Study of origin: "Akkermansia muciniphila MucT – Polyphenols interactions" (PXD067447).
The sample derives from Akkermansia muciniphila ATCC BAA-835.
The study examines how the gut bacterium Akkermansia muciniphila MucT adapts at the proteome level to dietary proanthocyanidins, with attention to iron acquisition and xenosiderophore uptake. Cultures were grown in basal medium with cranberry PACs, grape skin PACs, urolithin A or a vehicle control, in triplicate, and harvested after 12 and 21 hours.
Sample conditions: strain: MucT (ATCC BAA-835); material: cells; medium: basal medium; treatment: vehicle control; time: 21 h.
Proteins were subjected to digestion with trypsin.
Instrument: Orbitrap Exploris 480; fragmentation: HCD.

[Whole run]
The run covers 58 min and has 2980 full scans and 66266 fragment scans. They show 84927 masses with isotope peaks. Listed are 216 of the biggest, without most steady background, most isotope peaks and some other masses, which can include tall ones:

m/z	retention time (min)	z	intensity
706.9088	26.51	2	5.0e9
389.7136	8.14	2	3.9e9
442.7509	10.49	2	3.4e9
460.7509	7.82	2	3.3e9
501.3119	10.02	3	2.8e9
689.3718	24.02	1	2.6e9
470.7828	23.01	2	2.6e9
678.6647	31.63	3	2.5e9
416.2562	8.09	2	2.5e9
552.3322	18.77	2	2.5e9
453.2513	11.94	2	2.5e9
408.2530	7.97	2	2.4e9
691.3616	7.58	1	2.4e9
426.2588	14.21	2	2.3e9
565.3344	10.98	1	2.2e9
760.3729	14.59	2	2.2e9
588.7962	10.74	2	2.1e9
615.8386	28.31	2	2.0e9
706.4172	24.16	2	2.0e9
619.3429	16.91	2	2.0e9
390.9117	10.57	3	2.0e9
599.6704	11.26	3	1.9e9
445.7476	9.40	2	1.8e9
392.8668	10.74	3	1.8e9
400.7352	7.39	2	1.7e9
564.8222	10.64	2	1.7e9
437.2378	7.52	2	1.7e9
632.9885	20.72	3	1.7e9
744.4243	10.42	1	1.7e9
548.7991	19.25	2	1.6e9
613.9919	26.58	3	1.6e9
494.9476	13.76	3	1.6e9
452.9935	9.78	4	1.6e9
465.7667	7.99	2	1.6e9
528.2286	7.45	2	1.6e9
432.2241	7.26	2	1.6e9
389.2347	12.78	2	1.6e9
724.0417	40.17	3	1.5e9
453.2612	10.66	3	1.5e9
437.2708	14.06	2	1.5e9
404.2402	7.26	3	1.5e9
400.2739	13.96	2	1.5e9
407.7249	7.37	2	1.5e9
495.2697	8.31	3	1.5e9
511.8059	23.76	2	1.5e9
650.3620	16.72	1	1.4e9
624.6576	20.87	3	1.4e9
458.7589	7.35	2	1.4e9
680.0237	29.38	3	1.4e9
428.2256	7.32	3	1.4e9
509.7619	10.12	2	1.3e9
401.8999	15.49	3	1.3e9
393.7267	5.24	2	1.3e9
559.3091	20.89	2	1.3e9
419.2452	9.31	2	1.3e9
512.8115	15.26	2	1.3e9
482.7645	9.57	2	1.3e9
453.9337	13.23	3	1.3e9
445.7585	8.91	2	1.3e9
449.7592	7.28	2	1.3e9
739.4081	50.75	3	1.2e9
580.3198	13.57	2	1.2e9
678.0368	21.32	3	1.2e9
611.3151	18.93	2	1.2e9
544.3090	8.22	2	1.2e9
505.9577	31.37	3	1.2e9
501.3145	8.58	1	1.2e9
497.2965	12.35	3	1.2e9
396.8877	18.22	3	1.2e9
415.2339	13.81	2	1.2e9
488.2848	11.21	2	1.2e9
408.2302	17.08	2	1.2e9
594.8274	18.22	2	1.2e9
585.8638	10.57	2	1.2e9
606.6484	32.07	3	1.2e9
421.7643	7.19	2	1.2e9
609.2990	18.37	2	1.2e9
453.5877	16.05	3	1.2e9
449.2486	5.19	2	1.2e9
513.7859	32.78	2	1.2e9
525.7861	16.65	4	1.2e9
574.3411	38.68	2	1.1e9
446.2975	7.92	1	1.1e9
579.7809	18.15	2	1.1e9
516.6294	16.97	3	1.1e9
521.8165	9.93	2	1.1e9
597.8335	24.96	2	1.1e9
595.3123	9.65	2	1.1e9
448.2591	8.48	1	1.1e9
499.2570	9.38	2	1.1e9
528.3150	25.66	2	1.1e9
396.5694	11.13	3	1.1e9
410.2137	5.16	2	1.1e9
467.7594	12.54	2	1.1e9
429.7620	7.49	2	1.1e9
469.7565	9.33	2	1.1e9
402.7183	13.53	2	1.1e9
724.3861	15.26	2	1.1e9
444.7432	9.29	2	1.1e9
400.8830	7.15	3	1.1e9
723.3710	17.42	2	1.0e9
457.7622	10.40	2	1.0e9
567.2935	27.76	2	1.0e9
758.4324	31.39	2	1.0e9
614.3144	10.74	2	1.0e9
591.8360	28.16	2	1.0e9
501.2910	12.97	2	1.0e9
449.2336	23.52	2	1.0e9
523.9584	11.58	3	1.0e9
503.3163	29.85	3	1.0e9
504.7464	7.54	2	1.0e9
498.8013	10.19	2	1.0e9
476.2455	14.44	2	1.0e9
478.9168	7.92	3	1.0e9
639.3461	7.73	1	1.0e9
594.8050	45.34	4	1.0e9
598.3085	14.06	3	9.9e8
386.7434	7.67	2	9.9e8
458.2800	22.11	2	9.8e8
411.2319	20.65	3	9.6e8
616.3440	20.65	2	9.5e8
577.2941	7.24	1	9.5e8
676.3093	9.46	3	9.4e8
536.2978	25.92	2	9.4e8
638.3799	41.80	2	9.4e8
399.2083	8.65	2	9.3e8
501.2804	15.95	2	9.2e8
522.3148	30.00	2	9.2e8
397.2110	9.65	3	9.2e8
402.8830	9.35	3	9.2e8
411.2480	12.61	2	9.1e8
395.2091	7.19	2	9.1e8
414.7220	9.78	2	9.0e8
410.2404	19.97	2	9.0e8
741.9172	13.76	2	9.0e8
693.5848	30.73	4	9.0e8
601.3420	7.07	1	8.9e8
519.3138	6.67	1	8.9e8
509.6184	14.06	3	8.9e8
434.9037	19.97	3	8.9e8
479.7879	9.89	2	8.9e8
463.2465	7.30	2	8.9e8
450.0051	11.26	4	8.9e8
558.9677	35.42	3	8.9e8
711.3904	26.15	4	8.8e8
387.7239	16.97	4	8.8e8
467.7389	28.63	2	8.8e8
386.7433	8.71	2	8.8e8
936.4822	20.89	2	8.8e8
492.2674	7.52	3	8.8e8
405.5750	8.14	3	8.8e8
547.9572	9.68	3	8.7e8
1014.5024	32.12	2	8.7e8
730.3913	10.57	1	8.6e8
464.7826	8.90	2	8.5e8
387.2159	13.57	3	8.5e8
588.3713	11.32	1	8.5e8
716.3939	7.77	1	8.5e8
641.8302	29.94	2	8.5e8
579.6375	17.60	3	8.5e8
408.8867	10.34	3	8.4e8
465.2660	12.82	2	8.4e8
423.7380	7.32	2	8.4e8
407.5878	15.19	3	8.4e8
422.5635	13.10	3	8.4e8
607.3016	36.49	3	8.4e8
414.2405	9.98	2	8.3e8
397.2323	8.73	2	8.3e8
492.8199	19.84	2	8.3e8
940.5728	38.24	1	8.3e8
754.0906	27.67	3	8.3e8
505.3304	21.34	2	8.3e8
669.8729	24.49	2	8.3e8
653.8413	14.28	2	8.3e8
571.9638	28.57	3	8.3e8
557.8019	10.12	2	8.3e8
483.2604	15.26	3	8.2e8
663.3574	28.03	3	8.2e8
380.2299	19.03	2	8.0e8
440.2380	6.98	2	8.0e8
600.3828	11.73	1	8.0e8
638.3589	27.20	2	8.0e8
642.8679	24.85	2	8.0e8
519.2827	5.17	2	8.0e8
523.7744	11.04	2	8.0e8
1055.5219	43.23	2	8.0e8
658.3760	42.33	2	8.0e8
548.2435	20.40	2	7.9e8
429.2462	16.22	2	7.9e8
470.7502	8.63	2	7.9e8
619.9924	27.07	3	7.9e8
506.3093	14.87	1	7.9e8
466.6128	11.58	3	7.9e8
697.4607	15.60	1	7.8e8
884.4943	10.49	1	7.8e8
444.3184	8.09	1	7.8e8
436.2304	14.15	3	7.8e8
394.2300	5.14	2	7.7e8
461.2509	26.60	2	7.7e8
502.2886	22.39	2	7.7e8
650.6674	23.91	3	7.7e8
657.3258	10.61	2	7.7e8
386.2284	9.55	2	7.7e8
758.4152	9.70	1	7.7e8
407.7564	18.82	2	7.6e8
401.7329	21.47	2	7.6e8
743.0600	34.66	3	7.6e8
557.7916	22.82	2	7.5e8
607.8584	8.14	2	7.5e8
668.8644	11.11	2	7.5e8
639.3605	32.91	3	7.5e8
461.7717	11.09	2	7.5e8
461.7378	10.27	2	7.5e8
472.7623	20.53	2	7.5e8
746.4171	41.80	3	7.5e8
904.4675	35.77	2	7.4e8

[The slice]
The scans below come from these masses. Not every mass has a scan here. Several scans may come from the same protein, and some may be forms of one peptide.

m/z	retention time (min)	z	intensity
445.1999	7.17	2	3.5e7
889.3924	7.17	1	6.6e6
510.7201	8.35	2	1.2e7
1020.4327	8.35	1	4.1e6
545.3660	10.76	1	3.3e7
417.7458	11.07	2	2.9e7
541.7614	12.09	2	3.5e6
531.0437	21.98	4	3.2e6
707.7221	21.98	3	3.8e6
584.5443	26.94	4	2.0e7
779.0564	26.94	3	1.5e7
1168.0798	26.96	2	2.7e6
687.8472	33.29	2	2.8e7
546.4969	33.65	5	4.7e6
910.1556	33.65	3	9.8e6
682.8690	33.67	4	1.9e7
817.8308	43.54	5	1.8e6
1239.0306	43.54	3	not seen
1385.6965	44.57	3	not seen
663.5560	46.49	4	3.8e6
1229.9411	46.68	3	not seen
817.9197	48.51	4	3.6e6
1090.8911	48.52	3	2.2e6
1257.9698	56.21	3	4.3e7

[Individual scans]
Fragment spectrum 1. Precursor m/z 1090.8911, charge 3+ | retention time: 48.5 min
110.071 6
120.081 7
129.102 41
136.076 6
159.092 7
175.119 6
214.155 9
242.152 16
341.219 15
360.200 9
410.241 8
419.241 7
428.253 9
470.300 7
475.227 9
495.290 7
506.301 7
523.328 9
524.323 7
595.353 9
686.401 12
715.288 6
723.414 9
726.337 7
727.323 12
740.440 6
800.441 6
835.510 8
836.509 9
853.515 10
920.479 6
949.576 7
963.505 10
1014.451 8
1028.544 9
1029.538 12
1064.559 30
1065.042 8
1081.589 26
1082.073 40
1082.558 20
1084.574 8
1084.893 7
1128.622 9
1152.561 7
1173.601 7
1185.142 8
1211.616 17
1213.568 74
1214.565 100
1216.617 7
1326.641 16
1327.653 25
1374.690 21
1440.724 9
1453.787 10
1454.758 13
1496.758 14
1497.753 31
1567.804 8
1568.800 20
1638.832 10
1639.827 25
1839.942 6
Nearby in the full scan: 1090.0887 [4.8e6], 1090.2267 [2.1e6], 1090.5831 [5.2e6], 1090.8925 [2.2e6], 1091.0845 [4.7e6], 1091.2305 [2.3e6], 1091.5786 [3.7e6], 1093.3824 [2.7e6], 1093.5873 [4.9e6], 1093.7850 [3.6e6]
Best hit: SPEGSEQWLKPWVELKYFTYNPAVFPR isolated at M+2
How sure: highly likely
Not ruled out: none
Peak identities:
110.071 6 unknown
120.081 7 immonium F
129.102 41 unknown
136.076 6 immonium Y
159.092 7 immonium W
175.119 6 y_1+
214.155 9 unknown
242.152 16 unknown
341.219 15 unknown
360.200 9 unknown
410.241 8 unknown
419.241 7 y_3+
428.253 9 unknown
470.300 7 unknown
475.227 9 unknown
495.290 7 unknown
506.301 7 unknown
523.328 9 unknown
524.323 7 unknown
595.353 9 unknown
686.401 12 y_6+
715.288 6 b_7+
723.414 9 unknown
726.337 7 unknown
727.323 12 unknown
740.440 6 unknown
800.441 6 y_7+
835.510 8 unknown
836.509 9 unknown
853.515 10 unknown
920.479 6 unknown
949.576 7 unknown
963.505 10 y_8+
1014.451 8 b_9+
1028.544 9 unknown
1029.538 12 b_17++
1064.559 30 y_9+
1065.042 8 unknown
1081.589 26 unknown
1082.073 40 unknown
1082.558 20 unknown
1084.574 8 unknown
1084.893 7 unknown
1128.622 9 unknown
1152.561 7 unknown
1173.601 7 unknown
1185.142 8 unknown
1211.616 17 y_10+
1213.568 74 unknown
1214.565 100 unknown
1216.617 7 unknown
1326.641 16 unknown
1327.653 25 unknown
1374.690 21 y_11+
1440.724 9 unknown
1453.787 10 unknown
1454.758 13 unknown
1496.758 14 unknown
1497.753 31 unknown
1567.804 8 unknown
1568.800 20 unknown
1638.832 10 unknown
1639.827 25 unknown
1839.942 6 unknown

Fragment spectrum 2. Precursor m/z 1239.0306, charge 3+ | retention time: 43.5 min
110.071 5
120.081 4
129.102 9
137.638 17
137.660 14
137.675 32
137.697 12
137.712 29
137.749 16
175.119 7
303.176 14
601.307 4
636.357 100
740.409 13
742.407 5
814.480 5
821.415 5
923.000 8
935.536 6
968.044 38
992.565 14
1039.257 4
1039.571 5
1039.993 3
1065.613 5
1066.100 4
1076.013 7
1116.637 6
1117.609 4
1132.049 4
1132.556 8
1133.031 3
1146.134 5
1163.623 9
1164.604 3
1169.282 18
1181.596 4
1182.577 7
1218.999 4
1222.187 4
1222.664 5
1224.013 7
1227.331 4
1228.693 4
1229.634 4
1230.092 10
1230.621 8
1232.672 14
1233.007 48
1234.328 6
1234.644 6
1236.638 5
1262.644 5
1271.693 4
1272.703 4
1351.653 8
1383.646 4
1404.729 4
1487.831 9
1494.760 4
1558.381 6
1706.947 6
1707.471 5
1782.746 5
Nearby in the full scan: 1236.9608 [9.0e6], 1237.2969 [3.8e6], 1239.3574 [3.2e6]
Best hit: unknown

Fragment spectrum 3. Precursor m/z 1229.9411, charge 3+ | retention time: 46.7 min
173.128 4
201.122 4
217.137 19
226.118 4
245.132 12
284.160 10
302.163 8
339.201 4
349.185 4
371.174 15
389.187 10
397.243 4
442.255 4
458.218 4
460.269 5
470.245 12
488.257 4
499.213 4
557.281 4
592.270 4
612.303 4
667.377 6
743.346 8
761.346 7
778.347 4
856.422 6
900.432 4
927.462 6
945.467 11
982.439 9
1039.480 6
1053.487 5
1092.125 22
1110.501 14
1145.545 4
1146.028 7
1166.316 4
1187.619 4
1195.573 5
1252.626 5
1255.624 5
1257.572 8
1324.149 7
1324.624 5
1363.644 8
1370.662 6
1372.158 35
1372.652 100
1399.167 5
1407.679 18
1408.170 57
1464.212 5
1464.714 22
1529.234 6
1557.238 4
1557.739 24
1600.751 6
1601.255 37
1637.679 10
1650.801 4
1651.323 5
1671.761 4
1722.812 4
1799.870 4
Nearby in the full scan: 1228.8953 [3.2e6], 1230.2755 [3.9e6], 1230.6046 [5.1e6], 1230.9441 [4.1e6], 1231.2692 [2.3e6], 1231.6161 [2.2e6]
Best hit: MLGSVSGEIAPGSLVNVYDKNGELFGAGFWNESSR
How sure: highly likely
Not ruled out: none
Peak identities:
173.128 4 unknown
201.122 4 unknown
217.137 19 a_2+
226.118 4 internal APG
245.132 12 b_2+
284.160 10 unknown
302.163 8 unknown
339.201 4 internal IAPG
349.185 4 y_3+
371.174 15 b_4-H2O+
389.187 10 b_4+
397.243 4 unknown
442.255 4 unknown
458.218 4 unknown
460.269 5 unknown
470.245 12 b_5-H2O+
488.257 4 b_5+
499.213 4 unknown
557.281 4 b_6-H2O+
592.270 4 y_5+
612.303 4 unknown
667.377 6 unknown
743.346 8 b_8-H2O+
761.346 7 b_8+
778.347 4 y_6+
856.422 6 b_9-H2O+
900.432 4 unknown
927.462 6 b_10-H2O+
945.467 11 b_10+
982.439 9 y_8+
1039.480 6 unknown
1053.487 5 y_9+
1092.125 22 unknown
1110.501 14 y_10+
1145.545 4 y_20++
1146.028 7 unknown
1166.316 4 unknown
1187.619 4 unknown
1195.573 5 unknown
1252.626 5 unknown
1255.624 5 unknown
1257.572 8 y_11+
1324.149 7 unknown
1324.624 5 unknown
1363.644 8 y_25-NH3++
1370.662 6 y_12+
1372.158 35 y_25++
1372.652 100 y_25++ M+1
1399.167 5 y_26-NH3++
1407.679 18 y_26++
1408.170 57 y_26++ M+1
1464.212 5 y_27++
1464.714 22 unknown
1529.234 6 unknown
1557.238 4 y_29++
1557.739 24 unknown
1600.751 6 y_30++
1601.255 37 unknown
1637.679 10 unknown
1650.801 4 unknown
1651.323 5 unknown
1671.761 4 unknown
1722.812 4 unknown
1799.870 4 unknown

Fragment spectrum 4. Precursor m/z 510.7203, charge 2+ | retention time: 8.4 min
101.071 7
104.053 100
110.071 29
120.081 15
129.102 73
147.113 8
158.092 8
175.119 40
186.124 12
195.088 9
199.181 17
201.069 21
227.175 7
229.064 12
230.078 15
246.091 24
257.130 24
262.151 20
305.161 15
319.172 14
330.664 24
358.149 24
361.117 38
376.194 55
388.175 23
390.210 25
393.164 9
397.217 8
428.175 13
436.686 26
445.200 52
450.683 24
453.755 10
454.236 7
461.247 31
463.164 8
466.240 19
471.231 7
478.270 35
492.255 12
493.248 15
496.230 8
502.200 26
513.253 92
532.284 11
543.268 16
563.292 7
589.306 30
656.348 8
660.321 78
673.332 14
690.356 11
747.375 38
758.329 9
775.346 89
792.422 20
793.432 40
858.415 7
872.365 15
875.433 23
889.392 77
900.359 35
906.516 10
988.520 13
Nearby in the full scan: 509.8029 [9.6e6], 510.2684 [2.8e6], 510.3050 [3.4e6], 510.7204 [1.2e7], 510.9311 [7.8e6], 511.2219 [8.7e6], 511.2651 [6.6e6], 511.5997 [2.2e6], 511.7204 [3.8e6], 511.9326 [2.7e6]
Best hit: MNDFHNSR
How sure: almost certain
Not ruled out: none
Peak identities:
101.071 7 unknown
104.053 100 immonium M
110.071 29 immonium H
120.081 15 immonium F
129.102 73 unknown
147.113 8 unknown
158.092 8 y_1-NH3+
175.119 40 y_1+
186.124 12 unknown
195.088 9 unknown
199.181 17 unknown
201.069 21 unknown
227.175 7 unknown
229.064 12 b_2-NH3+
230.078 15 internal ND
246.091 24 b_2+
257.130 24 y_4++
262.151 20 y_2+
305.161 15 unknown
319.172 14 unknown
330.664 24 y_5++
358.149 24 unknown
361.117 38 b_3+
376.194 55 y_3+
388.175 23 y_6++
390.210 25 unknown
393.164 9 unknown
397.217 8 unknown
428.175 13 unknown
436.686 26 y_7-NH3++
445.200 52 y_7++
450.683 24 unknown
453.755 10 unknown
454.236 7 unknown
461.247 31 unknown
463.164 8 unknown
466.240 19 unknown
471.231 7 unknown
478.270 35 unknown
492.255 12 unknown
493.248 15 unknown
496.230 8 y_4-NH3+
502.200 26 p-NH3++
513.253 92 y_4+
532.284 11 unknown
543.268 16 unknown
563.292 7 unknown
589.306 30 unknown
656.348 8 unknown
660.321 78 y_5+
673.332 14 unknown
690.356 11 unknown
747.375 38 unknown
758.329 9 unknown
775.346 89 y_6+
792.422 20 unknown
793.432 40 unknown
858.415 7 unknown
872.365 15 y_7-NH3+
875.433 23 unknown
889.392 77 y_7+
900.359 35 unknown
906.516 10 unknown
988.520 13 unknown
Probable co-eluting peptide: GKYGHIQGTGAAAGSR (3+, m/z 510.93): b_2+ 186.124; y_3+ 319.172; y_4+ 390.210; y_5+ 461.247; y_6+ 532.284; b_5+ 543.268; y_7+ 589.306; b_6+ 656.348; y_8+ 690.356; y_9+ 747.375; y_10+ 875.433; y_11+ 988.520

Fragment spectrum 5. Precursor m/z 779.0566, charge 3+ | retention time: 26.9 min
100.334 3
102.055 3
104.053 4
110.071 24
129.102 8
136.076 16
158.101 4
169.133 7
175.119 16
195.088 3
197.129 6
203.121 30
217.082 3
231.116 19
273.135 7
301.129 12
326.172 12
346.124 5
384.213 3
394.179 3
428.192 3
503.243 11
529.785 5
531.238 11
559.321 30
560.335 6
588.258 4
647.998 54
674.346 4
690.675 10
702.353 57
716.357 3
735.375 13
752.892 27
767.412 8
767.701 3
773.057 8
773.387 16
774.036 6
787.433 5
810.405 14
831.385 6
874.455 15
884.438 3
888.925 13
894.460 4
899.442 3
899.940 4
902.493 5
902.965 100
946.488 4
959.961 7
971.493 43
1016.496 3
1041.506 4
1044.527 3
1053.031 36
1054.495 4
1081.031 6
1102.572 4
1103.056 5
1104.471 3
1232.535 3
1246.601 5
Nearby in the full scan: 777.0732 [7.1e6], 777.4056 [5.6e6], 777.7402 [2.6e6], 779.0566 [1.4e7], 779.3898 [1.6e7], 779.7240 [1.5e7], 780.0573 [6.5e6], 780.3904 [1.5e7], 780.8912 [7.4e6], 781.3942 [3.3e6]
Best hit: MVYHGKDVFAERDLDAALER
How sure: almost certain
Not ruled out: none
Peak identities:
100.334 3 unknown
102.055 3 immonium E
104.053 4 immonium M
110.071 24 immonium H
129.102 8 unknown
136.076 16 immonium Y
158.101 4 unknown
169.133 7 unknown
175.119 16 y_1+
195.088 3 internal HG
197.129 6 unknown
203.121 30 a_2+
217.082 3 unknown
231.116 19 b_2+
273.135 7 internal YH-CO
301.129 12 internal YH
326.172 12 unknown
346.124 5 unknown
384.213 3 unknown
394.179 3 b_3+
428.192 3 unknown
503.243 11 a_4+
529.785 5 y_9++
531.238 11 b_4+
559.321 30 y_5+
560.335 6 unknown
588.258 4 b_5+
647.998 54 y_17+++
674.346 4 y_6+
690.675 10 unknown
702.353 57 y_18+++
716.357 3 b_6+
735.375 13 y_19+++
752.892 27 y_13++
767.412 8 unknown
767.701 3 unknown
773.057 8 p-H2O+++
773.387 16 p-NH3+++
774.036 6 unknown
787.433 5 y_7+
810.405 14 y_14++
831.385 6 b_7+
874.455 15 y_15++
884.438 3 unknown
888.925 13 b_15++
894.460 4 y_16-NH3++
899.442 3 unknown
899.940 4 unknown
902.493 5 unknown
902.965 100 y_16++
946.488 4 unknown
959.961 7 b_17++
971.493 43 y_17++
1016.496 3 b_18++
1041.506 4 unknown
1044.527 3 unknown
1053.031 36 y_18++
1054.495 4 unknown
1081.031 6 b_19++
1102.572 4 y_19++
1103.056 5 unknown
1104.471 3 unknown
1232.535 3 unknown
1246.601 5 unknown

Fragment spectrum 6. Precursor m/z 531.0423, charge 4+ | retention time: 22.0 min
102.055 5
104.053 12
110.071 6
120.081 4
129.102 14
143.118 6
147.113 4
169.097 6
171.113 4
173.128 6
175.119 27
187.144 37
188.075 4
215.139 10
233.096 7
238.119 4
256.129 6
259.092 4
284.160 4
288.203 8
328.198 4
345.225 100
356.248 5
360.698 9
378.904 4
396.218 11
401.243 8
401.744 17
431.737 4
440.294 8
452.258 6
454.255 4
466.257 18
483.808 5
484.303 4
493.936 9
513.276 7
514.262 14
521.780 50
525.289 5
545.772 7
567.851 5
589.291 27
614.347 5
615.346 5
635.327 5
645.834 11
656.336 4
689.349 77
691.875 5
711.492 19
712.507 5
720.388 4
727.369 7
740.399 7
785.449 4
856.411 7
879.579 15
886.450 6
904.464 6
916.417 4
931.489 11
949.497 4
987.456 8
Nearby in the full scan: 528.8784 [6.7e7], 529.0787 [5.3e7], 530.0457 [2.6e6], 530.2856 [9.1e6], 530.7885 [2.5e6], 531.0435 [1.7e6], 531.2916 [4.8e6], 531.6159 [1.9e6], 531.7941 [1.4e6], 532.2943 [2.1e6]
Best hit: MEGIRAEEAPASPAPVRLVK
How sure: highly likely
Not ruled out: none
Peak identities:
102.055 5 immonium E
104.053 12 immonium M
110.071 6 unknown
120.081 4 unknown
129.102 14 y_1-H2O+
143.118 6 unknown
147.113 4 y_1+
169.097 6 unknown
171.113 4 unknown
173.128 6 unknown
175.119 27 unknown
187.144 37 unknown
188.075 4 unknown
215.139 10 unknown
233.096 7 a_2+
238.119 4 unknown
256.129 6 unknown
259.092 4 unknown
284.160 4 unknown
288.203 8 unknown
328.198 4 unknown
345.225 100 unknown
356.248 5 y_6++
360.698 9 unknown
378.904 4 y_11+++
396.218 11 unknown
401.243 8 unknown
401.744 17 unknown
431.737 4 unknown
440.294 8 y_8++
452.258 6 unknown
454.255 4 unknown
466.257 18 unknown
483.808 5 y_9++
484.303 4 unknown
493.936 9 unknown
513.276 7 unknown
514.262 14 unknown
521.780 50 unknown
525.289 5 unknown
545.772 7 unknown
567.851 5 y_11++
589.291 27 unknown
614.347 5 unknown
615.346 5 unknown
635.327 5 unknown
645.834 11 unknown
656.336 4 unknown
689.349 77 unknown
691.875 5 unknown
711.492 19 y_6+
712.507 5 unknown
720.388 4 unknown
727.369 7 unknown
740.399 7 unknown
785.449 4 unknown
856.411 7 unknown
879.579 15 y_8+
886.450 6 unknown
904.464 6 unknown
916.417 4 b_8+
931.489 11 unknown
949.497 4 unknown
987.456 8 b_9+

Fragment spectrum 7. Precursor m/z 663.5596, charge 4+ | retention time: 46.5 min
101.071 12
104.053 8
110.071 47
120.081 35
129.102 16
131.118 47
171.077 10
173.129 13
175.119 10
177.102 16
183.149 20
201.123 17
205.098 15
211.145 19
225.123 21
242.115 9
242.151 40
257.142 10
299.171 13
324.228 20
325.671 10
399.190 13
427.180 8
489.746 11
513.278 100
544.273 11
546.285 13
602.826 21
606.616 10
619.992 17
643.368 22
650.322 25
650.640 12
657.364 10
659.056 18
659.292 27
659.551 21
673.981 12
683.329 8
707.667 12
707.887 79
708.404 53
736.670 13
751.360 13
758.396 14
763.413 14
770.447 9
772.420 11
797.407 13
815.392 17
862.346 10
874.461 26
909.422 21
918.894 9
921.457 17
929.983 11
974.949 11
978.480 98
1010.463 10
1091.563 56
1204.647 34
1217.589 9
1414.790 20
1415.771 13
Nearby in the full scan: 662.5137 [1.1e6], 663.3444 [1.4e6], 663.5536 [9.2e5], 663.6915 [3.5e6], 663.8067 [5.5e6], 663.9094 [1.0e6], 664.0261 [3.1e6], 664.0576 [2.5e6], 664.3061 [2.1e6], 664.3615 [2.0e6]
Best hit: QSDLSTAMGMGAHFCGFIFHPGSPR
How sure: highly likely
Not ruled out: none
Peak identities:
101.071 12 a_1+
104.053 8 immonium M
110.071 47 immonium H
120.081 35 immonium F
129.102 16 unknown
131.118 47 unknown
171.077 10 unknown
173.129 13 unknown
175.119 10 y_1+
177.102 16 unknown
183.149 20 unknown
201.123 17 unknown
205.098 15 unknown
211.145 19 unknown
225.123 21 unknown
242.115 9 internal PGS
242.151 40 unknown
257.142 10 y_5++
299.171 13 unknown
324.228 20 unknown
325.671 10 y_6++
399.190 13 unknown
427.180 8 b_4-NH3+
489.746 11 unknown
513.278 100 y_5+
544.273 11 unknown
546.285 13 unknown
602.826 21 unknown
606.616 10 y_17+++
619.992 17 unknown
643.368 22 unknown
650.322 25 unknown
650.640 12 unknown
657.364 10 unknown
659.056 18 p-H2O++++
659.292 27 p-NH3++++
659.551 21 unknown
673.981 12 y_19+++
683.329 8 unknown
707.667 12 y_20+++
707.887 79 unknown
708.404 53 unknown
736.670 13 y_21+++
751.360 13 y_13++
758.396 14 unknown
763.413 14 unknown
770.447 9 unknown
772.420 11 unknown
797.407 13 y_7+
815.392 17 y_15++
862.346 10 unknown
874.461 26 unknown
909.422 21 y_17++
918.894 9 b_18-H2O++
921.457 17 unknown
929.983 11 unknown
974.949 11 y_18++
978.480 98 unknown
1010.463 10 y_19++
1091.563 56 unknown
1204.647 34 unknown
1217.589 9 y_11+
1414.790 20 unknown
1415.771 13 unknown
Probable co-eluting peptide: LQGFEPILLGYDHFLAR (3+, m/z 663.69): b_2+ 242.151; b_3+ 299.171; y_5+ 643.368; y_6+ 758.396; y_7+ 921.457; y_8+ 978.480; y_9+ 1091.563; y_10+ 1204.647; y_12+ 1414.790

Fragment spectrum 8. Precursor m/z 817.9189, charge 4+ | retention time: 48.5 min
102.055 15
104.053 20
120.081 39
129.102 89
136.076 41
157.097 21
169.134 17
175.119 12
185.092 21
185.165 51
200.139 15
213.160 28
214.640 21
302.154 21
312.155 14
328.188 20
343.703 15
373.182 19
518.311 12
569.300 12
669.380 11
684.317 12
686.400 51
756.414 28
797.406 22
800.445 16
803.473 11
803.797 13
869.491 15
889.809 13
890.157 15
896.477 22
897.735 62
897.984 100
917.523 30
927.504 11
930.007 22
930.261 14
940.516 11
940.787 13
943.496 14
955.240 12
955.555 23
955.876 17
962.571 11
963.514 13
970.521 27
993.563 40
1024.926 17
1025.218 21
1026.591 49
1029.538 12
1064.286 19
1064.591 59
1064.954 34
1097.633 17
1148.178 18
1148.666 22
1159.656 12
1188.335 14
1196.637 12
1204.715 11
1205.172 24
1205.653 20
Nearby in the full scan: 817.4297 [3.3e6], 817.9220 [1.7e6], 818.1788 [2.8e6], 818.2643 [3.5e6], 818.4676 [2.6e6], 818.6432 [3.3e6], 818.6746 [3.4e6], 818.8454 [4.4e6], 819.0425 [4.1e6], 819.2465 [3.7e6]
Best hit: SPEGSEQWLKPWVELKYFTYNPAVFPR
How sure: highly likely
Not ruled out: none
Peak identities:
102.055 15 immonium E
104.053 20 unknown
120.081 39 immonium F
129.102 89 unknown
136.076 41 immonium Y
157.097 21 a_2+
169.134 17 unknown
175.119 12 y_1+
185.092 21 b_2+
185.165 51 unknown
200.139 15 unknown
213.160 28 unknown
214.640 21 unknown
302.154 21 unknown
312.155 14 unknown
328.188 20 unknown
343.703 15 y_6++
373.182 19 unknown
518.311 12 y_4+
569.300 12 unknown
669.380 11 y_6-NH3+
684.317 12 unknown
686.400 51 y_6+
756.414 28 unknown
797.406 22 unknown
800.445 16 y_7+
803.473 11 unknown
803.797 13 unknown
869.491 15 unknown
889.809 13 unknown
890.157 15 unknown
896.477 22 unknown
897.735 62 unknown
897.984 100 unknown
917.523 30 unknown
927.504 11 unknown
930.007 22 unknown
930.261 14 unknown
940.516 11 unknown
940.787 13 unknown
943.496 14 unknown
955.240 12 unknown
955.555 23 unknown
955.876 17 unknown
962.571 11 unknown
963.514 13 y_8+
970.521 27 unknown
993.563 40 unknown
1024.926 17 unknown
1025.218 21 unknown
1026.591 49 unknown
1029.538 12 b_17++
1064.286 19 unknown
1064.591 59 unknown
1064.954 34 unknown
1097.633 17 unknown
1148.178 18 unknown
1148.666 22 unknown
1159.656 12 unknown
1188.335 14 unknown
1196.637 12 unknown
1204.715 11 unknown
1205.172 24 unknown
1205.653 20 unknown

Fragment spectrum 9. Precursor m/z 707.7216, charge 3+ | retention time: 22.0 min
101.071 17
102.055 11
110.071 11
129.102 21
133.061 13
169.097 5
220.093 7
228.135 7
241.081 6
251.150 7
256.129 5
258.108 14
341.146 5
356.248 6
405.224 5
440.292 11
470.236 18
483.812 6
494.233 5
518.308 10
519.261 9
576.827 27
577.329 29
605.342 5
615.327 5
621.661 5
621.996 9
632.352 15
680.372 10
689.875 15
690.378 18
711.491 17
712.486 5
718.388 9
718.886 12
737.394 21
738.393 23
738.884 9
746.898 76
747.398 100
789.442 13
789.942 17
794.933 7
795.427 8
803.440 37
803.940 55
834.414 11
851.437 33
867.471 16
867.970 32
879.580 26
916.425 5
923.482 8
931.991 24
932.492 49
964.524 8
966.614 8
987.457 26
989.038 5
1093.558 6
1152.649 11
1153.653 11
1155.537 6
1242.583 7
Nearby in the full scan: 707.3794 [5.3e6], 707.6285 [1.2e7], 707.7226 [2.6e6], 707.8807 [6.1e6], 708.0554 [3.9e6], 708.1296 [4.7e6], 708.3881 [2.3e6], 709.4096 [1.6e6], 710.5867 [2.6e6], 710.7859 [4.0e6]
Same neutral mass as scan 6, in a different charge state and at about the same time. Recurring here: scan 6's b_8+, b_9+, y_6+, y_6++, y_8+, y_8++ and y_9++.
Best hit: MEGIRAEEAPASPAPVRLVK
How sure: highly likely
Not ruled out: none
Peak identities:
101.071 17 unknown
102.055 11 immonium E
110.071 11 unknown
129.102 21 y_1-H2O+
133.061 13 unknown
169.097 5 unknown
220.093 7 unknown
228.135 7 unknown
241.081 6 unknown
251.150 7 unknown
256.129 5 unknown
258.108 14 unknown
341.146 5 unknown
356.248 6 y_6++
405.224 5 unknown
440.292 11 y_8++
470.236 18 unknown
483.812 6 y_9++
494.233 5 b_9++
518.308 10 unknown
519.261 9 unknown
576.827 27 unknown
577.329 29 unknown
605.342 5 unknown
615.327 5 unknown
621.661 5 unknown
621.996 9 unknown
632.352 15 unknown
680.372 10 unknown
689.875 15 unknown
690.378 18 unknown
711.491 17 y_6+
712.486 5 unknown
718.388 9 unknown
718.886 12 unknown
737.394 21 unknown
738.393 23 unknown
738.884 9 unknown
746.898 76 unknown
747.398 100 unknown
789.442 13 unknown
789.942 17 unknown
794.933 7 unknown
795.427 8 unknown
803.440 37 unknown
803.940 55 unknown
834.414 11 unknown
851.437 33 unknown
867.471 16 unknown
867.970 32 unknown
879.580 26 y_8+
916.425 5 b_8+
923.482 8 unknown
931.991 24 unknown
932.492 49 unknown
964.524 8 unknown
966.614 8 y_9+
987.457 26 b_9+
989.038 5 unknown
1093.558 6 unknown
1152.649 11 unknown
1153.653 11 unknown
1155.537 6 b_11+
1242.583 7 b_12+

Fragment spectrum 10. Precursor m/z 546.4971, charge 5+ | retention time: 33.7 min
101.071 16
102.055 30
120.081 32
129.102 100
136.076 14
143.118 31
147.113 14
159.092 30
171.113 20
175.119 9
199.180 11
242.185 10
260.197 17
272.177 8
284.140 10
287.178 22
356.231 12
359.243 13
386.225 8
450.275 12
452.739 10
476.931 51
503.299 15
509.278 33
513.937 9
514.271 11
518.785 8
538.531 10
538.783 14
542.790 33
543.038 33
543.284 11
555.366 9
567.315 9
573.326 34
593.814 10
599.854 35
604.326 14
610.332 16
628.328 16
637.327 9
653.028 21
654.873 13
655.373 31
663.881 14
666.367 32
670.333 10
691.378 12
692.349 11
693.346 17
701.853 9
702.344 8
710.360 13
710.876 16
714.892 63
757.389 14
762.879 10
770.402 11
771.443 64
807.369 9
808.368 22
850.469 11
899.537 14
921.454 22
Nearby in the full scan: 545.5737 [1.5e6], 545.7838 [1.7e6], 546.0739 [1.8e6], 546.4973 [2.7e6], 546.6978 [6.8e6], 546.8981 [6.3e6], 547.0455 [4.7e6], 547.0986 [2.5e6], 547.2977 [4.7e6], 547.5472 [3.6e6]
Best hit: KNLFANKSPEGSEQWLKPWVELK
How sure: highly likely
Not ruled out: none
Peak identities:
101.071 16 immonium Q
102.055 30 immonium E
120.081 32 immonium F
129.102 100 y_1-H2O+
136.076 14 unknown
143.118 31 unknown
147.113 14 y_1+
159.092 30 immonium W
171.113 20 unknown
175.119 9 unknown
199.180 11 unknown
242.185 10 y_2-H2O+
260.197 17 y_2+
272.177 8 unknown
284.140 10 unknown
287.178 22 unknown
356.231 12 b_3+
359.243 13 unknown
386.225 8 y_6++
450.275 12 y_7++
452.739 10 unknown
476.931 51 unknown
503.299 15 b_4+
509.278 33 unknown
513.937 9 unknown
514.271 11 unknown
518.785 8 unknown
538.531 10 unknown
538.783 14 unknown
542.790 33 unknown
543.038 33 unknown
543.284 11 unknown
555.366 9 unknown
567.315 9 unknown
573.326 34 unknown
593.814 10 b_11++
599.854 35 y_9++
604.326 14 unknown
610.332 16 unknown
628.328 16 b_12-H2O++
637.327 9 b_12++
653.028 21 unknown
654.873 13 y_10-H2O++
655.373 31 y_10-NH3++
663.881 14 y_10++
666.367 32 unknown
670.333 10 unknown
691.378 12 unknown
692.349 11 unknown
693.346 17 b_13-NH3++
701.853 9 b_13++
702.344 8 unknown
710.360 13 unknown
710.876 16 unknown
714.892 63 unknown
757.389 14 unknown
762.879 10 unknown
770.402 11 unknown
771.443 64 y_6+
807.369 9 unknown
808.368 22 unknown
850.469 11 unknown
899.537 14 y_7+
921.454 22 unknown

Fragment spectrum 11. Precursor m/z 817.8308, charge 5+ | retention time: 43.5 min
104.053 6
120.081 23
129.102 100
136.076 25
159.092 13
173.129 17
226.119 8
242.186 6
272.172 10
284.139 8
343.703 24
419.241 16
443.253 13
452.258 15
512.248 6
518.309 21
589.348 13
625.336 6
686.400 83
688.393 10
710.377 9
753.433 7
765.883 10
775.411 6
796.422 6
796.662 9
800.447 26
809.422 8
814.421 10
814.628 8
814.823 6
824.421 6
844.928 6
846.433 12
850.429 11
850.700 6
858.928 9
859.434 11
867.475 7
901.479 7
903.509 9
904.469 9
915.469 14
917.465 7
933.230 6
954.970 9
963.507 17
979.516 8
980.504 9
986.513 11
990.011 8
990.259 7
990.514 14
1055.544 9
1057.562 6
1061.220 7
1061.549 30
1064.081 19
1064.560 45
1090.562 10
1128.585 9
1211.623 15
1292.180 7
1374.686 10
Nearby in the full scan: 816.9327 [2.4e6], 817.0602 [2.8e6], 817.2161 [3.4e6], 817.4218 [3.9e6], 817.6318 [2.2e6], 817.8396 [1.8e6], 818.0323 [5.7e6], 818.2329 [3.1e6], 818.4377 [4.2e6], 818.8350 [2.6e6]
Best hit: KNLFVNKSPEGSEQWLTPWVELKYFTYNPAVFPR
How sure: highly likely
Not ruled out: none
Peak identities:
104.053 6 unknown
120.081 23 immonium F
129.102 100 unknown
136.076 25 immonium Y
159.092 13 immonium W
173.129 17 unknown
226.119 8 b_2-NH3+
242.186 6 internal LK
272.172 10 y_2+
284.139 8 internal PW
343.703 24 y_6++
419.241 16 y_3+
443.253 13 unknown
452.258 15 unknown
512.248 6 internal PWVE
518.309 21 y_4+
589.348 13 y_5+
625.336 6 internal PWVEL
686.400 83 y_6+
688.393 10 unknown
710.377 9 unknown
753.433 7 internal PWVELK
765.883 10 unknown
775.411 6 unknown
796.422 6 unknown
796.662 9 unknown
800.447 26 y_7+
809.422 8 unknown
814.421 10 p-NH3^5
814.628 8 p-NH3^5 M+1
814.823 6 p-NH3^5 M+2
824.421 6 unknown
844.928 6 unknown
846.433 12 unknown
850.429 11 unknown
850.700 6 unknown
858.928 9 unknown
859.434 11 unknown
867.475 7 unknown
901.479 7 unknown
903.509 9 unknown
904.469 9 unknown
915.469 14 unknown
917.465 7 unknown
933.230 6 unknown
954.970 9 unknown
963.507 17 y_8+
979.516 8 unknown
980.504 9 unknown
986.513 11 unknown
990.011 8 unknown
990.259 7 unknown
990.514 14 unknown
1055.544 9 y_17-NH3++
1057.562 6 unknown
1061.220 7 unknown
1061.549 30 unknown
1064.081 19 unknown
1064.560 45 y_9+
1090.562 10 unknown
1128.585 9 unknown
1211.623 15 y_10+
1292.180 7 b_22++
1374.686 10 y_11+

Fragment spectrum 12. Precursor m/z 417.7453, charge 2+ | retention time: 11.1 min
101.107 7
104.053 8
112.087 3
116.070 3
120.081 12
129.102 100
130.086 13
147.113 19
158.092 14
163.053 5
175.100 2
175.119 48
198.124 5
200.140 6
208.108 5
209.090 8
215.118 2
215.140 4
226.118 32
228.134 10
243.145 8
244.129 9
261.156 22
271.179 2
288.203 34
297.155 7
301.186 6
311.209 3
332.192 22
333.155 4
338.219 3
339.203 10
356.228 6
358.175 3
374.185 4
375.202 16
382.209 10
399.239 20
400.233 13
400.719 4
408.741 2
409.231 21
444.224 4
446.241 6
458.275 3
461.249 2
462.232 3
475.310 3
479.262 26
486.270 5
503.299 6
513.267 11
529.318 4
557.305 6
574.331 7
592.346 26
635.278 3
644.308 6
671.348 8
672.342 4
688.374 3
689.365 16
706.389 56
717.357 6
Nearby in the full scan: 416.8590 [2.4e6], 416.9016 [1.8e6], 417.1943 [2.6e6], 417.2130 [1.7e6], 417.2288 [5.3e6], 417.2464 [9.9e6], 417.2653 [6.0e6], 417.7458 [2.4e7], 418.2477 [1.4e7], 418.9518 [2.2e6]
Against scan 10, the neutral mass is about 1893.97 Da lighter. The peaks in common include scan 10's b_3+, b_4+ and y_1+.
Best hit: KNLFANK
How sure: almost certain
Not ruled out: none
Peak identities:
101.107 7 a_1+
104.053 8 unknown
112.087 3 unknown
116.070 3 unknown
120.081 12 immonium F
129.102 100 y_1-H2O+
130.086 13 y_1-NH3+
147.113 19 y_1+
158.092 14 unknown
163.053 5 unknown
175.100 2 unknown
175.119 48 unknown
198.124 5 unknown
200.140 6 internal NL-CO
208.108 5 unknown
209.090 8 unknown
215.118 2 unknown
215.140 4 unknown
226.118 32 b_2-NH3+
228.134 10 internal NL
243.145 8 b_2+
244.129 9 y_2-NH3+
261.156 22 y_2+
271.179 2 unknown
288.203 34 unknown
297.155 7 unknown
301.186 6 unknown
311.209 3 unknown
332.192 22 y_3+
333.155 4 internal FAN
338.219 3 b_3-H2O+
339.203 10 b_3-NH3+
356.228 6 b_3+
358.175 3 unknown
374.185 4 unknown
375.202 16 internal NLF
382.209 10 unknown
399.239 20 unknown
400.233 13 unknown
400.719 4 unknown
408.741 2 p-H2O++
409.231 21 p-NH3++
444.224 4 unknown
446.241 6 internal NLFA
458.275 3 unknown
461.249 2 y_4-H2O+
462.232 3 y_4-NH3+
475.310 3 unknown
479.262 26 y_4+
486.270 5 b_4-NH3+
503.299 6 b_4+
513.267 11 unknown
529.318 4 unknown
557.305 6 b_5-NH3+
574.331 7 b_5+
592.346 26 y_5+
635.278 3 unknown
644.308 6 unknown
671.348 8 b_6-NH3+
672.342 4 unknown
688.374 3 b_6+
689.365 16 y_6-NH3+
706.389 56 y_6+
717.357 6 unknown

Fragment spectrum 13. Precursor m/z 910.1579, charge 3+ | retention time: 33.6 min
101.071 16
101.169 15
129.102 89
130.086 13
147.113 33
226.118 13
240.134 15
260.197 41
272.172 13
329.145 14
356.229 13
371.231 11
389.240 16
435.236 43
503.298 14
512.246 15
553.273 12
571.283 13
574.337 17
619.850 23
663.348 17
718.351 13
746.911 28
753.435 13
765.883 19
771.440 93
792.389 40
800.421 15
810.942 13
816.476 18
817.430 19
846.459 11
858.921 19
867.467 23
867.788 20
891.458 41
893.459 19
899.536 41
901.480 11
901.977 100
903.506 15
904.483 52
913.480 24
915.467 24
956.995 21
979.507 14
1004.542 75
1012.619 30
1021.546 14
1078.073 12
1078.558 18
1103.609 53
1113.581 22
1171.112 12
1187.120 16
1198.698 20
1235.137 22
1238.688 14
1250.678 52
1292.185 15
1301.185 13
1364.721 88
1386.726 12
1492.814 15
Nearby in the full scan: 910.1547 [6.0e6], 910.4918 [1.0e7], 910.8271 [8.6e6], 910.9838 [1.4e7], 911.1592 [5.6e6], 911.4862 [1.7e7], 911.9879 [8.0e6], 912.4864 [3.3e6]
Same neutral mass as scan 10, at another charge and at about the same time. The peaks in common include that scan's b_3+, b_4+, y_1+, y_2+, y_6+ and y_7+.
Best hit: KNLFANKSPEGSEQWLKPWVELK
How sure: almost certain
Not ruled out: none
Peak identities:
101.071 16 immonium Q
101.169 15 unknown
129.102 89 y_1-H2O+
130.086 13 y_1-NH3+
147.113 33 y_1+
226.118 13 b_2-NH3+
240.134 15 unknown
260.197 41 y_2+
272.172 13 unknown
329.145 14 unknown
356.229 13 b_3+
371.231 11 y_3-H2O+
389.240 16 y_3+
435.236 43 unknown
503.298 14 b_4+
512.246 15 unknown
553.273 12 unknown
571.283 13 unknown
574.337 17 b_5+
619.850 23 unknown
663.348 17 unknown
718.351 13 unknown
746.911 28 unknown
753.435 13 y_6-H2O+
765.883 19 b_14++
771.440 93 y_6+
792.389 40 unknown
800.421 15 unknown
810.942 13 unknown
816.476 18 b_7+
817.430 19 unknown
846.459 11 unknown
858.921 19 b_15++
867.467 23 unknown
867.788 20 unknown
891.458 41 unknown
893.459 19 unknown
899.536 41 y_7+
901.480 11 unknown
901.977 100 unknown
903.506 15 b_8+
904.483 52 p-NH3+++
913.480 24 y_15++
915.467 24 b_16++
956.995 21 y_16++
979.507 14 b_17++
1004.542 75 unknown
1012.619 30 y_8+
1021.546 14 unknown
1078.073 12 y_18++
1078.558 18 unknown
1103.609 53 unknown
1113.581 22 y_19++
1171.112 12 unknown
1187.120 16 y_20++
1198.698 20 y_9+
1235.137 22 b_21++
1238.688 14 unknown
1250.678 52 unknown
1292.185 15 unknown
1301.185 13 unknown
1364.721 88 unknown
1386.726 12 unknown
1492.814 15 unknown
Probable co-eluting peptide: EAQKNFVLVELDYPR (2+, m/z 910.98): y_2+ 272.172; b_3+ 329.145; y_3+ 435.236; b_5+ 571.283; y_5+ 663.348; b_6+ 718.351; y_6+ 792.389; y_7+ 891.458; y_8+ 1004.542; y_9+ 1103.609; y_10+ 1250.678; y_11+ 1364.721; b_12+ 1386.726; y_12+ 1492.814

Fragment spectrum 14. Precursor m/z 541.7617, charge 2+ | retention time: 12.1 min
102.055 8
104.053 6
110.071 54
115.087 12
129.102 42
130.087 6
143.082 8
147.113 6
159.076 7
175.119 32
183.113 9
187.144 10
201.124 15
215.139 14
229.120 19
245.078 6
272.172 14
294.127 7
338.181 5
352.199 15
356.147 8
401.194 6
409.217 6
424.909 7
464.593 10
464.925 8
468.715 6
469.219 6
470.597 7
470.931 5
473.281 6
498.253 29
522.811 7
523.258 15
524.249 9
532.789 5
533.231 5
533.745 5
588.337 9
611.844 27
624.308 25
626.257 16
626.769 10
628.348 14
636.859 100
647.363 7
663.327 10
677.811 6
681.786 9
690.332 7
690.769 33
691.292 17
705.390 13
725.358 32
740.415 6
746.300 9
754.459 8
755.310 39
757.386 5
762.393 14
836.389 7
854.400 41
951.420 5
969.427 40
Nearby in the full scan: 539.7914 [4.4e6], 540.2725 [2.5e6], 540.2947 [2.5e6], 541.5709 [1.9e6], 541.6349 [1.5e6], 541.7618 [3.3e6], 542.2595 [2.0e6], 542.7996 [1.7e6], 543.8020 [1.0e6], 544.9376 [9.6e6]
Best hit: LDETTNAYR
How sure: almost certain
Not ruled out: none
Peak identities:
102.055 8 immonium E
104.053 6 unknown
110.071 54 unknown
115.087 12 unknown
129.102 42 unknown
130.087 6 unknown
143.082 8 unknown
147.113 6 unknown
159.076 7 unknown
175.119 32 y_1+
183.113 9 unknown
187.144 10 unknown
201.124 15 a_2+
215.139 14 unknown
229.120 19 b_2+
245.078 6 unknown
272.172 14 unknown
294.127 7 unknown
338.181 5 y_2+
352.199 15 unknown
356.147 8 unknown
401.194 6 unknown
409.217 6 y_3+
424.909 7 unknown
464.593 10 unknown
464.925 8 unknown
468.715 6 unknown
469.219 6 unknown
470.597 7 unknown
470.931 5 unknown
473.281 6 unknown
498.253 29 unknown
522.811 7 unknown
523.258 15 y_4+
524.249 9 unknown
532.789 5 unknown
533.231 5 unknown
533.745 5 unknown
588.337 9 unknown
611.844 27 unknown
624.308 25 y_5+
626.257 16 unknown
626.769 10 unknown
628.348 14 unknown
636.859 100 unknown
647.363 7 unknown
663.327 10 unknown
677.811 6 unknown
681.786 9 unknown
690.332 7 unknown
690.769 33 unknown
691.292 17 unknown
705.390 13 unknown
725.358 32 y_6+
740.415 6 unknown
746.300 9 unknown
754.459 8 unknown
755.310 39 unknown
757.386 5 unknown
762.393 14 unknown
836.389 7 y_7-H2O+
854.400 41 y_7+
951.420 5 y_8-H2O+
969.427 40 y_8+

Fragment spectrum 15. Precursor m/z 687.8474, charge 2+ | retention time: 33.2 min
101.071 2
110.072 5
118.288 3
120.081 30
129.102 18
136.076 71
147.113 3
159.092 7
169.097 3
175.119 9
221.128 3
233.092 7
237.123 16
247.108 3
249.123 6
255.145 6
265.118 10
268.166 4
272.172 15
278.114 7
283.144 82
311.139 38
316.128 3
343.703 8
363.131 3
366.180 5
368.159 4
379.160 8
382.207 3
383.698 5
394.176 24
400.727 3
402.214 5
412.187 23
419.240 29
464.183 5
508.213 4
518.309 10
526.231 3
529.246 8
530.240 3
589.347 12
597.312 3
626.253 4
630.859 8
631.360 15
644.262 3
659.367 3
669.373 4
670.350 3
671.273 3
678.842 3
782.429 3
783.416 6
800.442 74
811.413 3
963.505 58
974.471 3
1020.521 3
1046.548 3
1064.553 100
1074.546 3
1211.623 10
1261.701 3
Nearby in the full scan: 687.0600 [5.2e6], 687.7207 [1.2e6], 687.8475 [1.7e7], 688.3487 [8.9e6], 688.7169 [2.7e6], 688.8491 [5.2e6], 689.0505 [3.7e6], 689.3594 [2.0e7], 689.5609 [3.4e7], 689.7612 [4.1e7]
Against scan 8, the neutral mass is about 1893.97 Da lighter. The peaks in common include that scan's y_1+, y_4+, y_6++, y_7+ and y_8+.
Best hit: YFTYNPAVFPR
How sure: almost certain
Not ruled out: none
Peak identities:
101.071 2 unknown
110.072 5 unknown
118.288 3 unknown
120.081 30 immonium F
129.102 18 unknown
136.076 71 immonium Y
147.113 3 unknown
159.092 7 unknown
169.097 3 internal PA
175.119 9 y_1+
221.128 3 internal FT-CO
233.092 7 unknown
237.123 16 internal TY-CO
247.108 3 internal TY-H2O
249.123 6 internal FT
255.145 6 y_2-NH3+
265.118 10 internal TY
268.166 4 internal PAV
272.172 15 y_2+
278.114 7 internal YN
283.144 82 a_2+
311.139 38 b_2+
316.128 3 unknown
343.703 8 y_6++
363.131 3 unknown
366.180 5 unknown
368.159 4 unknown
379.160 8 internal TYN
382.207 3 internal NPAV
383.698 5 unknown
394.176 24 b_3-H2O+
400.727 3 y_7++
402.214 5 y_3-NH3+
412.187 23 b_3+
419.240 29 y_3+
464.183 5 unknown
508.213 4 unknown
518.309 10 y_4+
526.231 3 internal FTYN
529.246 8 unknown
530.240 3 unknown
589.347 12 y_5+
597.312 3 y_10-H2O++
626.253 4 unknown
630.859 8 unknown
631.360 15 unknown
644.262 3 unknown
659.367 3 unknown
669.373 4 y_6-NH3+
670.350 3 unknown
671.273 3 unknown
678.842 3 p-H2O++
782.429 3 unknown
783.416 6 y_7-NH3+
800.442 74 y_7+
811.413 3 unknown
963.505 58 y_8+
974.471 3 unknown
1020.521 3 unknown
1046.548 3 y_9-H2O+
1064.553 100 y_9+
1074.546 3 unknown
1211.623 10 y_10+
1261.701 3 unknown

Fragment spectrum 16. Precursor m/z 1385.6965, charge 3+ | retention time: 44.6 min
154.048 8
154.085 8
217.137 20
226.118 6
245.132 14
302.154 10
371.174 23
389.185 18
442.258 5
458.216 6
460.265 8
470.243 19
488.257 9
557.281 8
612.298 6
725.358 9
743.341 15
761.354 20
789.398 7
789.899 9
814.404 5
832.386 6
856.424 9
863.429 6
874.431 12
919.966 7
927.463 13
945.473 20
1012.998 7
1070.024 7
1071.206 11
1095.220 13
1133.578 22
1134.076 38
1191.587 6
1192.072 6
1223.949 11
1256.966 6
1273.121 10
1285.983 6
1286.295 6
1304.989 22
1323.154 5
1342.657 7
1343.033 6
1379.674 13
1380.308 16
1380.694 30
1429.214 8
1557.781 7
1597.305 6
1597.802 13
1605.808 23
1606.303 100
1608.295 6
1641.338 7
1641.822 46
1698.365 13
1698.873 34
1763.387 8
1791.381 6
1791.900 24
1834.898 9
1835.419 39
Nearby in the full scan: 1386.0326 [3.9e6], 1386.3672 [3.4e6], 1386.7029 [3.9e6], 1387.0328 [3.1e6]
Against scan 3, the neutral mass is about 467.27 Da heavier. Recurring here: scan 3's b_2+, b_4+, b_5+, b_8+ and b_10+. Moved by the same mass, divided by the ion's charge: scan 3's y_26++ to 1641.338 (y_30++ here).
Best hit: MLGSVSGEIAPGSLVNVYDKNGELFGAGFWNESSRTPLR
How sure: highly likely
Not ruled out: none
Peak identities:
154.048 8 unknown
154.085 8 unknown
217.137 20 a_2+
226.118 6 internal APG
245.132 14 b_2+
302.154 10 b_3+
371.174 23 b_4-H2O+
389.185 18 b_4+
442.258 5 unknown
458.216 6 unknown
460.265 8 unknown
470.243 19 b_5-H2O+
488.257 9 b_5+
557.281 8 b_6-H2O+
612.298 6 unknown
725.358 9 y_12++
743.341 15 b_8-H2O+
761.354 20 b_8+
789.398 7 y_14++
789.899 9 y_14++ M+1
814.404 5 unknown
832.386 6 unknown
856.424 9 b_9-H2O+
863.429 6 unknown
874.431 12 b_9+
919.966 7 unknown
927.463 13 b_10-H2O+
945.473 20 b_10+
1012.998 7 unknown
1070.024 7 unknown
1071.206 11 unknown
1095.220 13 unknown
1133.578 22 y_20++
1134.076 38 y_20++ M+1
1191.587 6 unknown
1192.072 6 unknown
1223.949 11 unknown
1256.966 6 unknown
1273.121 10 unknown
1285.983 6 unknown
1286.295 6 unknown
1304.989 22 unknown
1323.154 5 unknown
1342.657 7 unknown
1343.033 6 unknown
1379.674 13 p-H2O+++
1380.308 16 unknown
1380.694 30 b_15-H2O+
1429.214 8 unknown
1557.781 7 unknown
1597.305 6 y_29-NH3++
1597.802 13 y_29-NH3++ M+1
1605.808 23 b_31++
1606.303 100 unknown
1608.295 6 unknown
1641.338 7 y_30++
1641.822 46 unknown
1698.365 13 unknown
1698.873 34 unknown
1763.387 8 unknown
1791.381 6 unknown
1791.900 24 unknown
1834.898 9 unknown
1835.419 39 b_35++

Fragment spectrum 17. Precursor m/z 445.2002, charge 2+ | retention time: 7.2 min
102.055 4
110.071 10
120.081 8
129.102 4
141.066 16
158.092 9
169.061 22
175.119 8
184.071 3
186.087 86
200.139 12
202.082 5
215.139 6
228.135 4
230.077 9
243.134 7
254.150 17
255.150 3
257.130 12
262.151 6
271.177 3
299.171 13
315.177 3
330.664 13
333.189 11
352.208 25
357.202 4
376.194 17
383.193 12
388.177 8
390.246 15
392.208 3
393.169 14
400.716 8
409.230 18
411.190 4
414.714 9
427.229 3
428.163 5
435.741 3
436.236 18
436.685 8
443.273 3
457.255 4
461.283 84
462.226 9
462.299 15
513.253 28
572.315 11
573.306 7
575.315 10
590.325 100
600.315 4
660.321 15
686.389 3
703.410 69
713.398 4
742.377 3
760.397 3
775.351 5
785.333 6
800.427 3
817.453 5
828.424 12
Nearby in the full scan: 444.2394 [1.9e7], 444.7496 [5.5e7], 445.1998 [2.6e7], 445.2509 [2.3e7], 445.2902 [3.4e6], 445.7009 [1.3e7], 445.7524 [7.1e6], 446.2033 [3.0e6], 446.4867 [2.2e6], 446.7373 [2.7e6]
Compared with scan 4, the neutral mass is about 131.04 Da lighter. Recurring here: that scan's y_2+, y_3+, y_4+, y_4++, y_5+, y_5++, y_6+ and y_6++. Moved by the same mass: that scan's b_3+ to 230.077 (b_2+ here).
Best hit: NDFHNSR
How sure: almost certain
Not ruled out: none
Peak identities:
102.055 4 unknown
110.071 10 immonium H
120.081 8 immonium F
129.102 4 unknown
141.066 16 unknown
158.092 9 y_1-NH3+
169.061 22 unknown
175.119 8 y_1+
184.071 3 unknown
186.087 86 unknown
200.139 12 unknown
202.082 5 a_2+
215.139 6 unknown
228.135 4 unknown
230.077 9 b_2+
243.134 7 unknown
254.150 17 unknown
255.150 3 unknown
257.130 12 y_4++
262.151 6 y_2+
271.177 3 unknown
299.171 13 unknown
315.177 3 unknown
330.664 13 y_5++
333.189 11 unknown
352.208 25 unknown
357.202 4 unknown
376.194 17 y_3+
383.193 12 unknown
388.177 8 y_6++
390.246 15 unknown
392.208 3 unknown
393.169 14 unknown
400.716 8 unknown
409.230 18 unknown
411.190 4 unknown
414.714 9 unknown
427.229 3 unknown
428.163 5 unknown
435.741 3 unknown
436.236 18 unknown
436.685 8 p-NH3++
443.273 3 unknown
457.255 4 unknown
461.283 84 unknown
462.226 9 unknown
462.299 15 unknown
513.253 28 y_4+
572.315 11 unknown
573.306 7 unknown
575.315 10 unknown
590.325 100 unknown
600.315 4 unknown
660.321 15 y_5+
686.389 3 unknown
703.410 69 unknown
713.398 4 unknown
742.377 3 unknown
760.397 3 unknown
775.351 5 y_6+
785.333 6 unknown
800.427 3 unknown
817.453 5 unknown
828.424 12 unknown

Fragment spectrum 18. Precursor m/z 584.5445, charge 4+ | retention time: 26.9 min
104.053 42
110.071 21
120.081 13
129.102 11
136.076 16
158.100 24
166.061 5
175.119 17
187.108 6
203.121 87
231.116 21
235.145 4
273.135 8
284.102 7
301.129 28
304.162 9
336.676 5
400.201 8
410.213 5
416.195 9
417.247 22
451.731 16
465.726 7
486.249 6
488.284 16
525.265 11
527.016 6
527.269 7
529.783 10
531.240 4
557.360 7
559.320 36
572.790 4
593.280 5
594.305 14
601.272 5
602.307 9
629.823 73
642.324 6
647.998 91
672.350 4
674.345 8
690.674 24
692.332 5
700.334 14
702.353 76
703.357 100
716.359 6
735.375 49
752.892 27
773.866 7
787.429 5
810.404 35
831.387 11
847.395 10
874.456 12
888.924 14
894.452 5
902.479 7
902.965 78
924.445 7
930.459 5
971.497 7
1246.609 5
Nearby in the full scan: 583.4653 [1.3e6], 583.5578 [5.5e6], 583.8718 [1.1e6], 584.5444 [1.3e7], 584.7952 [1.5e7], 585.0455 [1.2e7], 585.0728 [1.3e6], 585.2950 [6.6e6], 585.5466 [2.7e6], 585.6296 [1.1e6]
The same neutral mass as scan 5, at another charge and at about the same time. Recurring here: that scan's y_13++, y_14++, y_15++, y_16++, y_17++, y_17+++, y_18+++ and y_19+++.
Best hit: MVYHGKDVFAERDLDAALER
How sure: almost certain
Not ruled out: none
Peak identities:
104.053 42 immonium M
110.071 21 immonium H
120.081 13 immonium F
129.102 11 unknown
136.076 16 immonium Y
158.100 24 unknown
166.061 5 unknown
175.119 17 y_1+
187.108 6 unknown
203.121 87 a_2+
231.116 21 b_2+
235.145 4 unknown
273.135 8 internal YH-CO
284.102 7 unknown
301.129 28 internal YH
304.162 9 y_2+
336.676 5 unknown
400.201 8 internal VYH
410.213 5 unknown
416.195 9 b_7++
417.247 22 y_3+
451.731 16 y_8++
465.726 7 b_8++
486.249 6 y_17++++
488.284 16 y_4+
525.265 11 unknown
527.016 6 y_18++++
527.269 7 y_18++++ M+1
529.783 10 y_9++
531.240 4 b_4+
557.360 7 unknown
559.320 36 y_5+
572.790 4 unknown
593.280 5 unknown
594.305 14 y_10++
601.272 5 unknown
602.307 9 y_16+++
629.823 73 y_11++
642.324 6 unknown
647.998 91 y_17+++
672.350 4 unknown
674.345 8 y_6+
690.674 24 unknown
692.332 5 unknown
700.334 14 unknown
702.353 76 y_18+++
703.357 100 y_12++
716.359 6 b_6+
735.375 49 y_19+++
752.892 27 y_13++
773.866 7 unknown
787.429 5 y_7+
810.404 35 y_14++
831.387 11 b_7+
847.395 10 unknown
874.456 12 y_15++
888.924 14 b_15++
894.452 5 y_16-NH3++
902.479 7 unknown
902.965 78 y_16++
924.445 7 b_16++
930.459 5 b_8+
971.497 7 y_17++
1246.609 5 unknown

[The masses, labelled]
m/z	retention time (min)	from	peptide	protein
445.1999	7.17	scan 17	NDFHNSR	PUA domain containing protein (B2UN25)
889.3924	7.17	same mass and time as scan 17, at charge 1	NDFHNSR	PUA domain containing protein (B2UN25)
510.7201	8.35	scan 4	MNDFHNSR	PUA domain containing protein (B2UN25)
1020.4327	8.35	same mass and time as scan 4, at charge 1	MNDFHNSR	PUA domain containing protein (B2UN25)
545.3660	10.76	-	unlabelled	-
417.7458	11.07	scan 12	KNLFANK	PUA domain containing protein (B2UN25)
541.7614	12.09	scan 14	LDETTNAYR	PUA domain containing protein (B2UN25)
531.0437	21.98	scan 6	MEGIRAEEAPASPAPVRLVK	PUA domain containing protein (B2UN25)
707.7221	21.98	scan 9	MEGIRAEEAPASPAPVRLVK	PUA domain containing protein (B2UN25)
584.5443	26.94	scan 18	MVYHGKDVFAERDLDAALER	PUA domain containing protein (B2UN25)
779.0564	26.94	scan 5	MVYHGKDVFAERDLDAALER	PUA domain containing protein (B2UN25)
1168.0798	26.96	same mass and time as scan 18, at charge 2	MVYHGKDVFAERDLDAALER	PUA domain containing protein (B2UN25)
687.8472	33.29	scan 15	YFTYNPAVFPR	PUA domain containing protein (B2UN25)
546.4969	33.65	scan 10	KNLFANKSPEGSEQWLKPWVELK	PUA domain containing protein (B2UN25)
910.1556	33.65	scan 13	KNLFANKSPEGSEQWLKPWVELK	PUA domain containing protein (B2UN25)
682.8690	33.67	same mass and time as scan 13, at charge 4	KNLFANKSPEGSEQWLKPWVELK	PUA domain containing protein (B2UN25)
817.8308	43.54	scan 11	KNLFVNKSPEGSEQWLTPWVELKYFTYNPAVFPR	a variant or close relative of PUA domain containing protein (B2UN25)
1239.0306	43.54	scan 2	unlabelled	-
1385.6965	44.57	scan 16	MLGSVSGEIAPGSLVNVYDKNGELFGAGFWNESSRTPLR	PUA domain containing protein (B2UN25)
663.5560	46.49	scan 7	QSDLSTAMGMGAHFCGFIFHPGSPR	trpF
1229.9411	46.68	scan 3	MLGSVSGEIAPGSLVNVYDKNGELFGAGFWNESSR	PUA domain containing protein (B2UN25)
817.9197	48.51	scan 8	SPEGSEQWLKPWVELKYFTYNPAVFPR	PUA domain containing protein (B2UN25)
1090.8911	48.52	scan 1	SPEGSEQWLKPWVELKYFTYNPAVFPR isolated at M+2	PUA domain containing protein (B2UN25)
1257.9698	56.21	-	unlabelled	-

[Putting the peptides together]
- Scans 1, 3, 4, 5, 6, 8, 9, 10, 11, 12, 13, 14, 15, 16, 17 and 18: 12 peptides of PUA domain containing protein (Amuc_1818, B2UN25) or of its close relatives.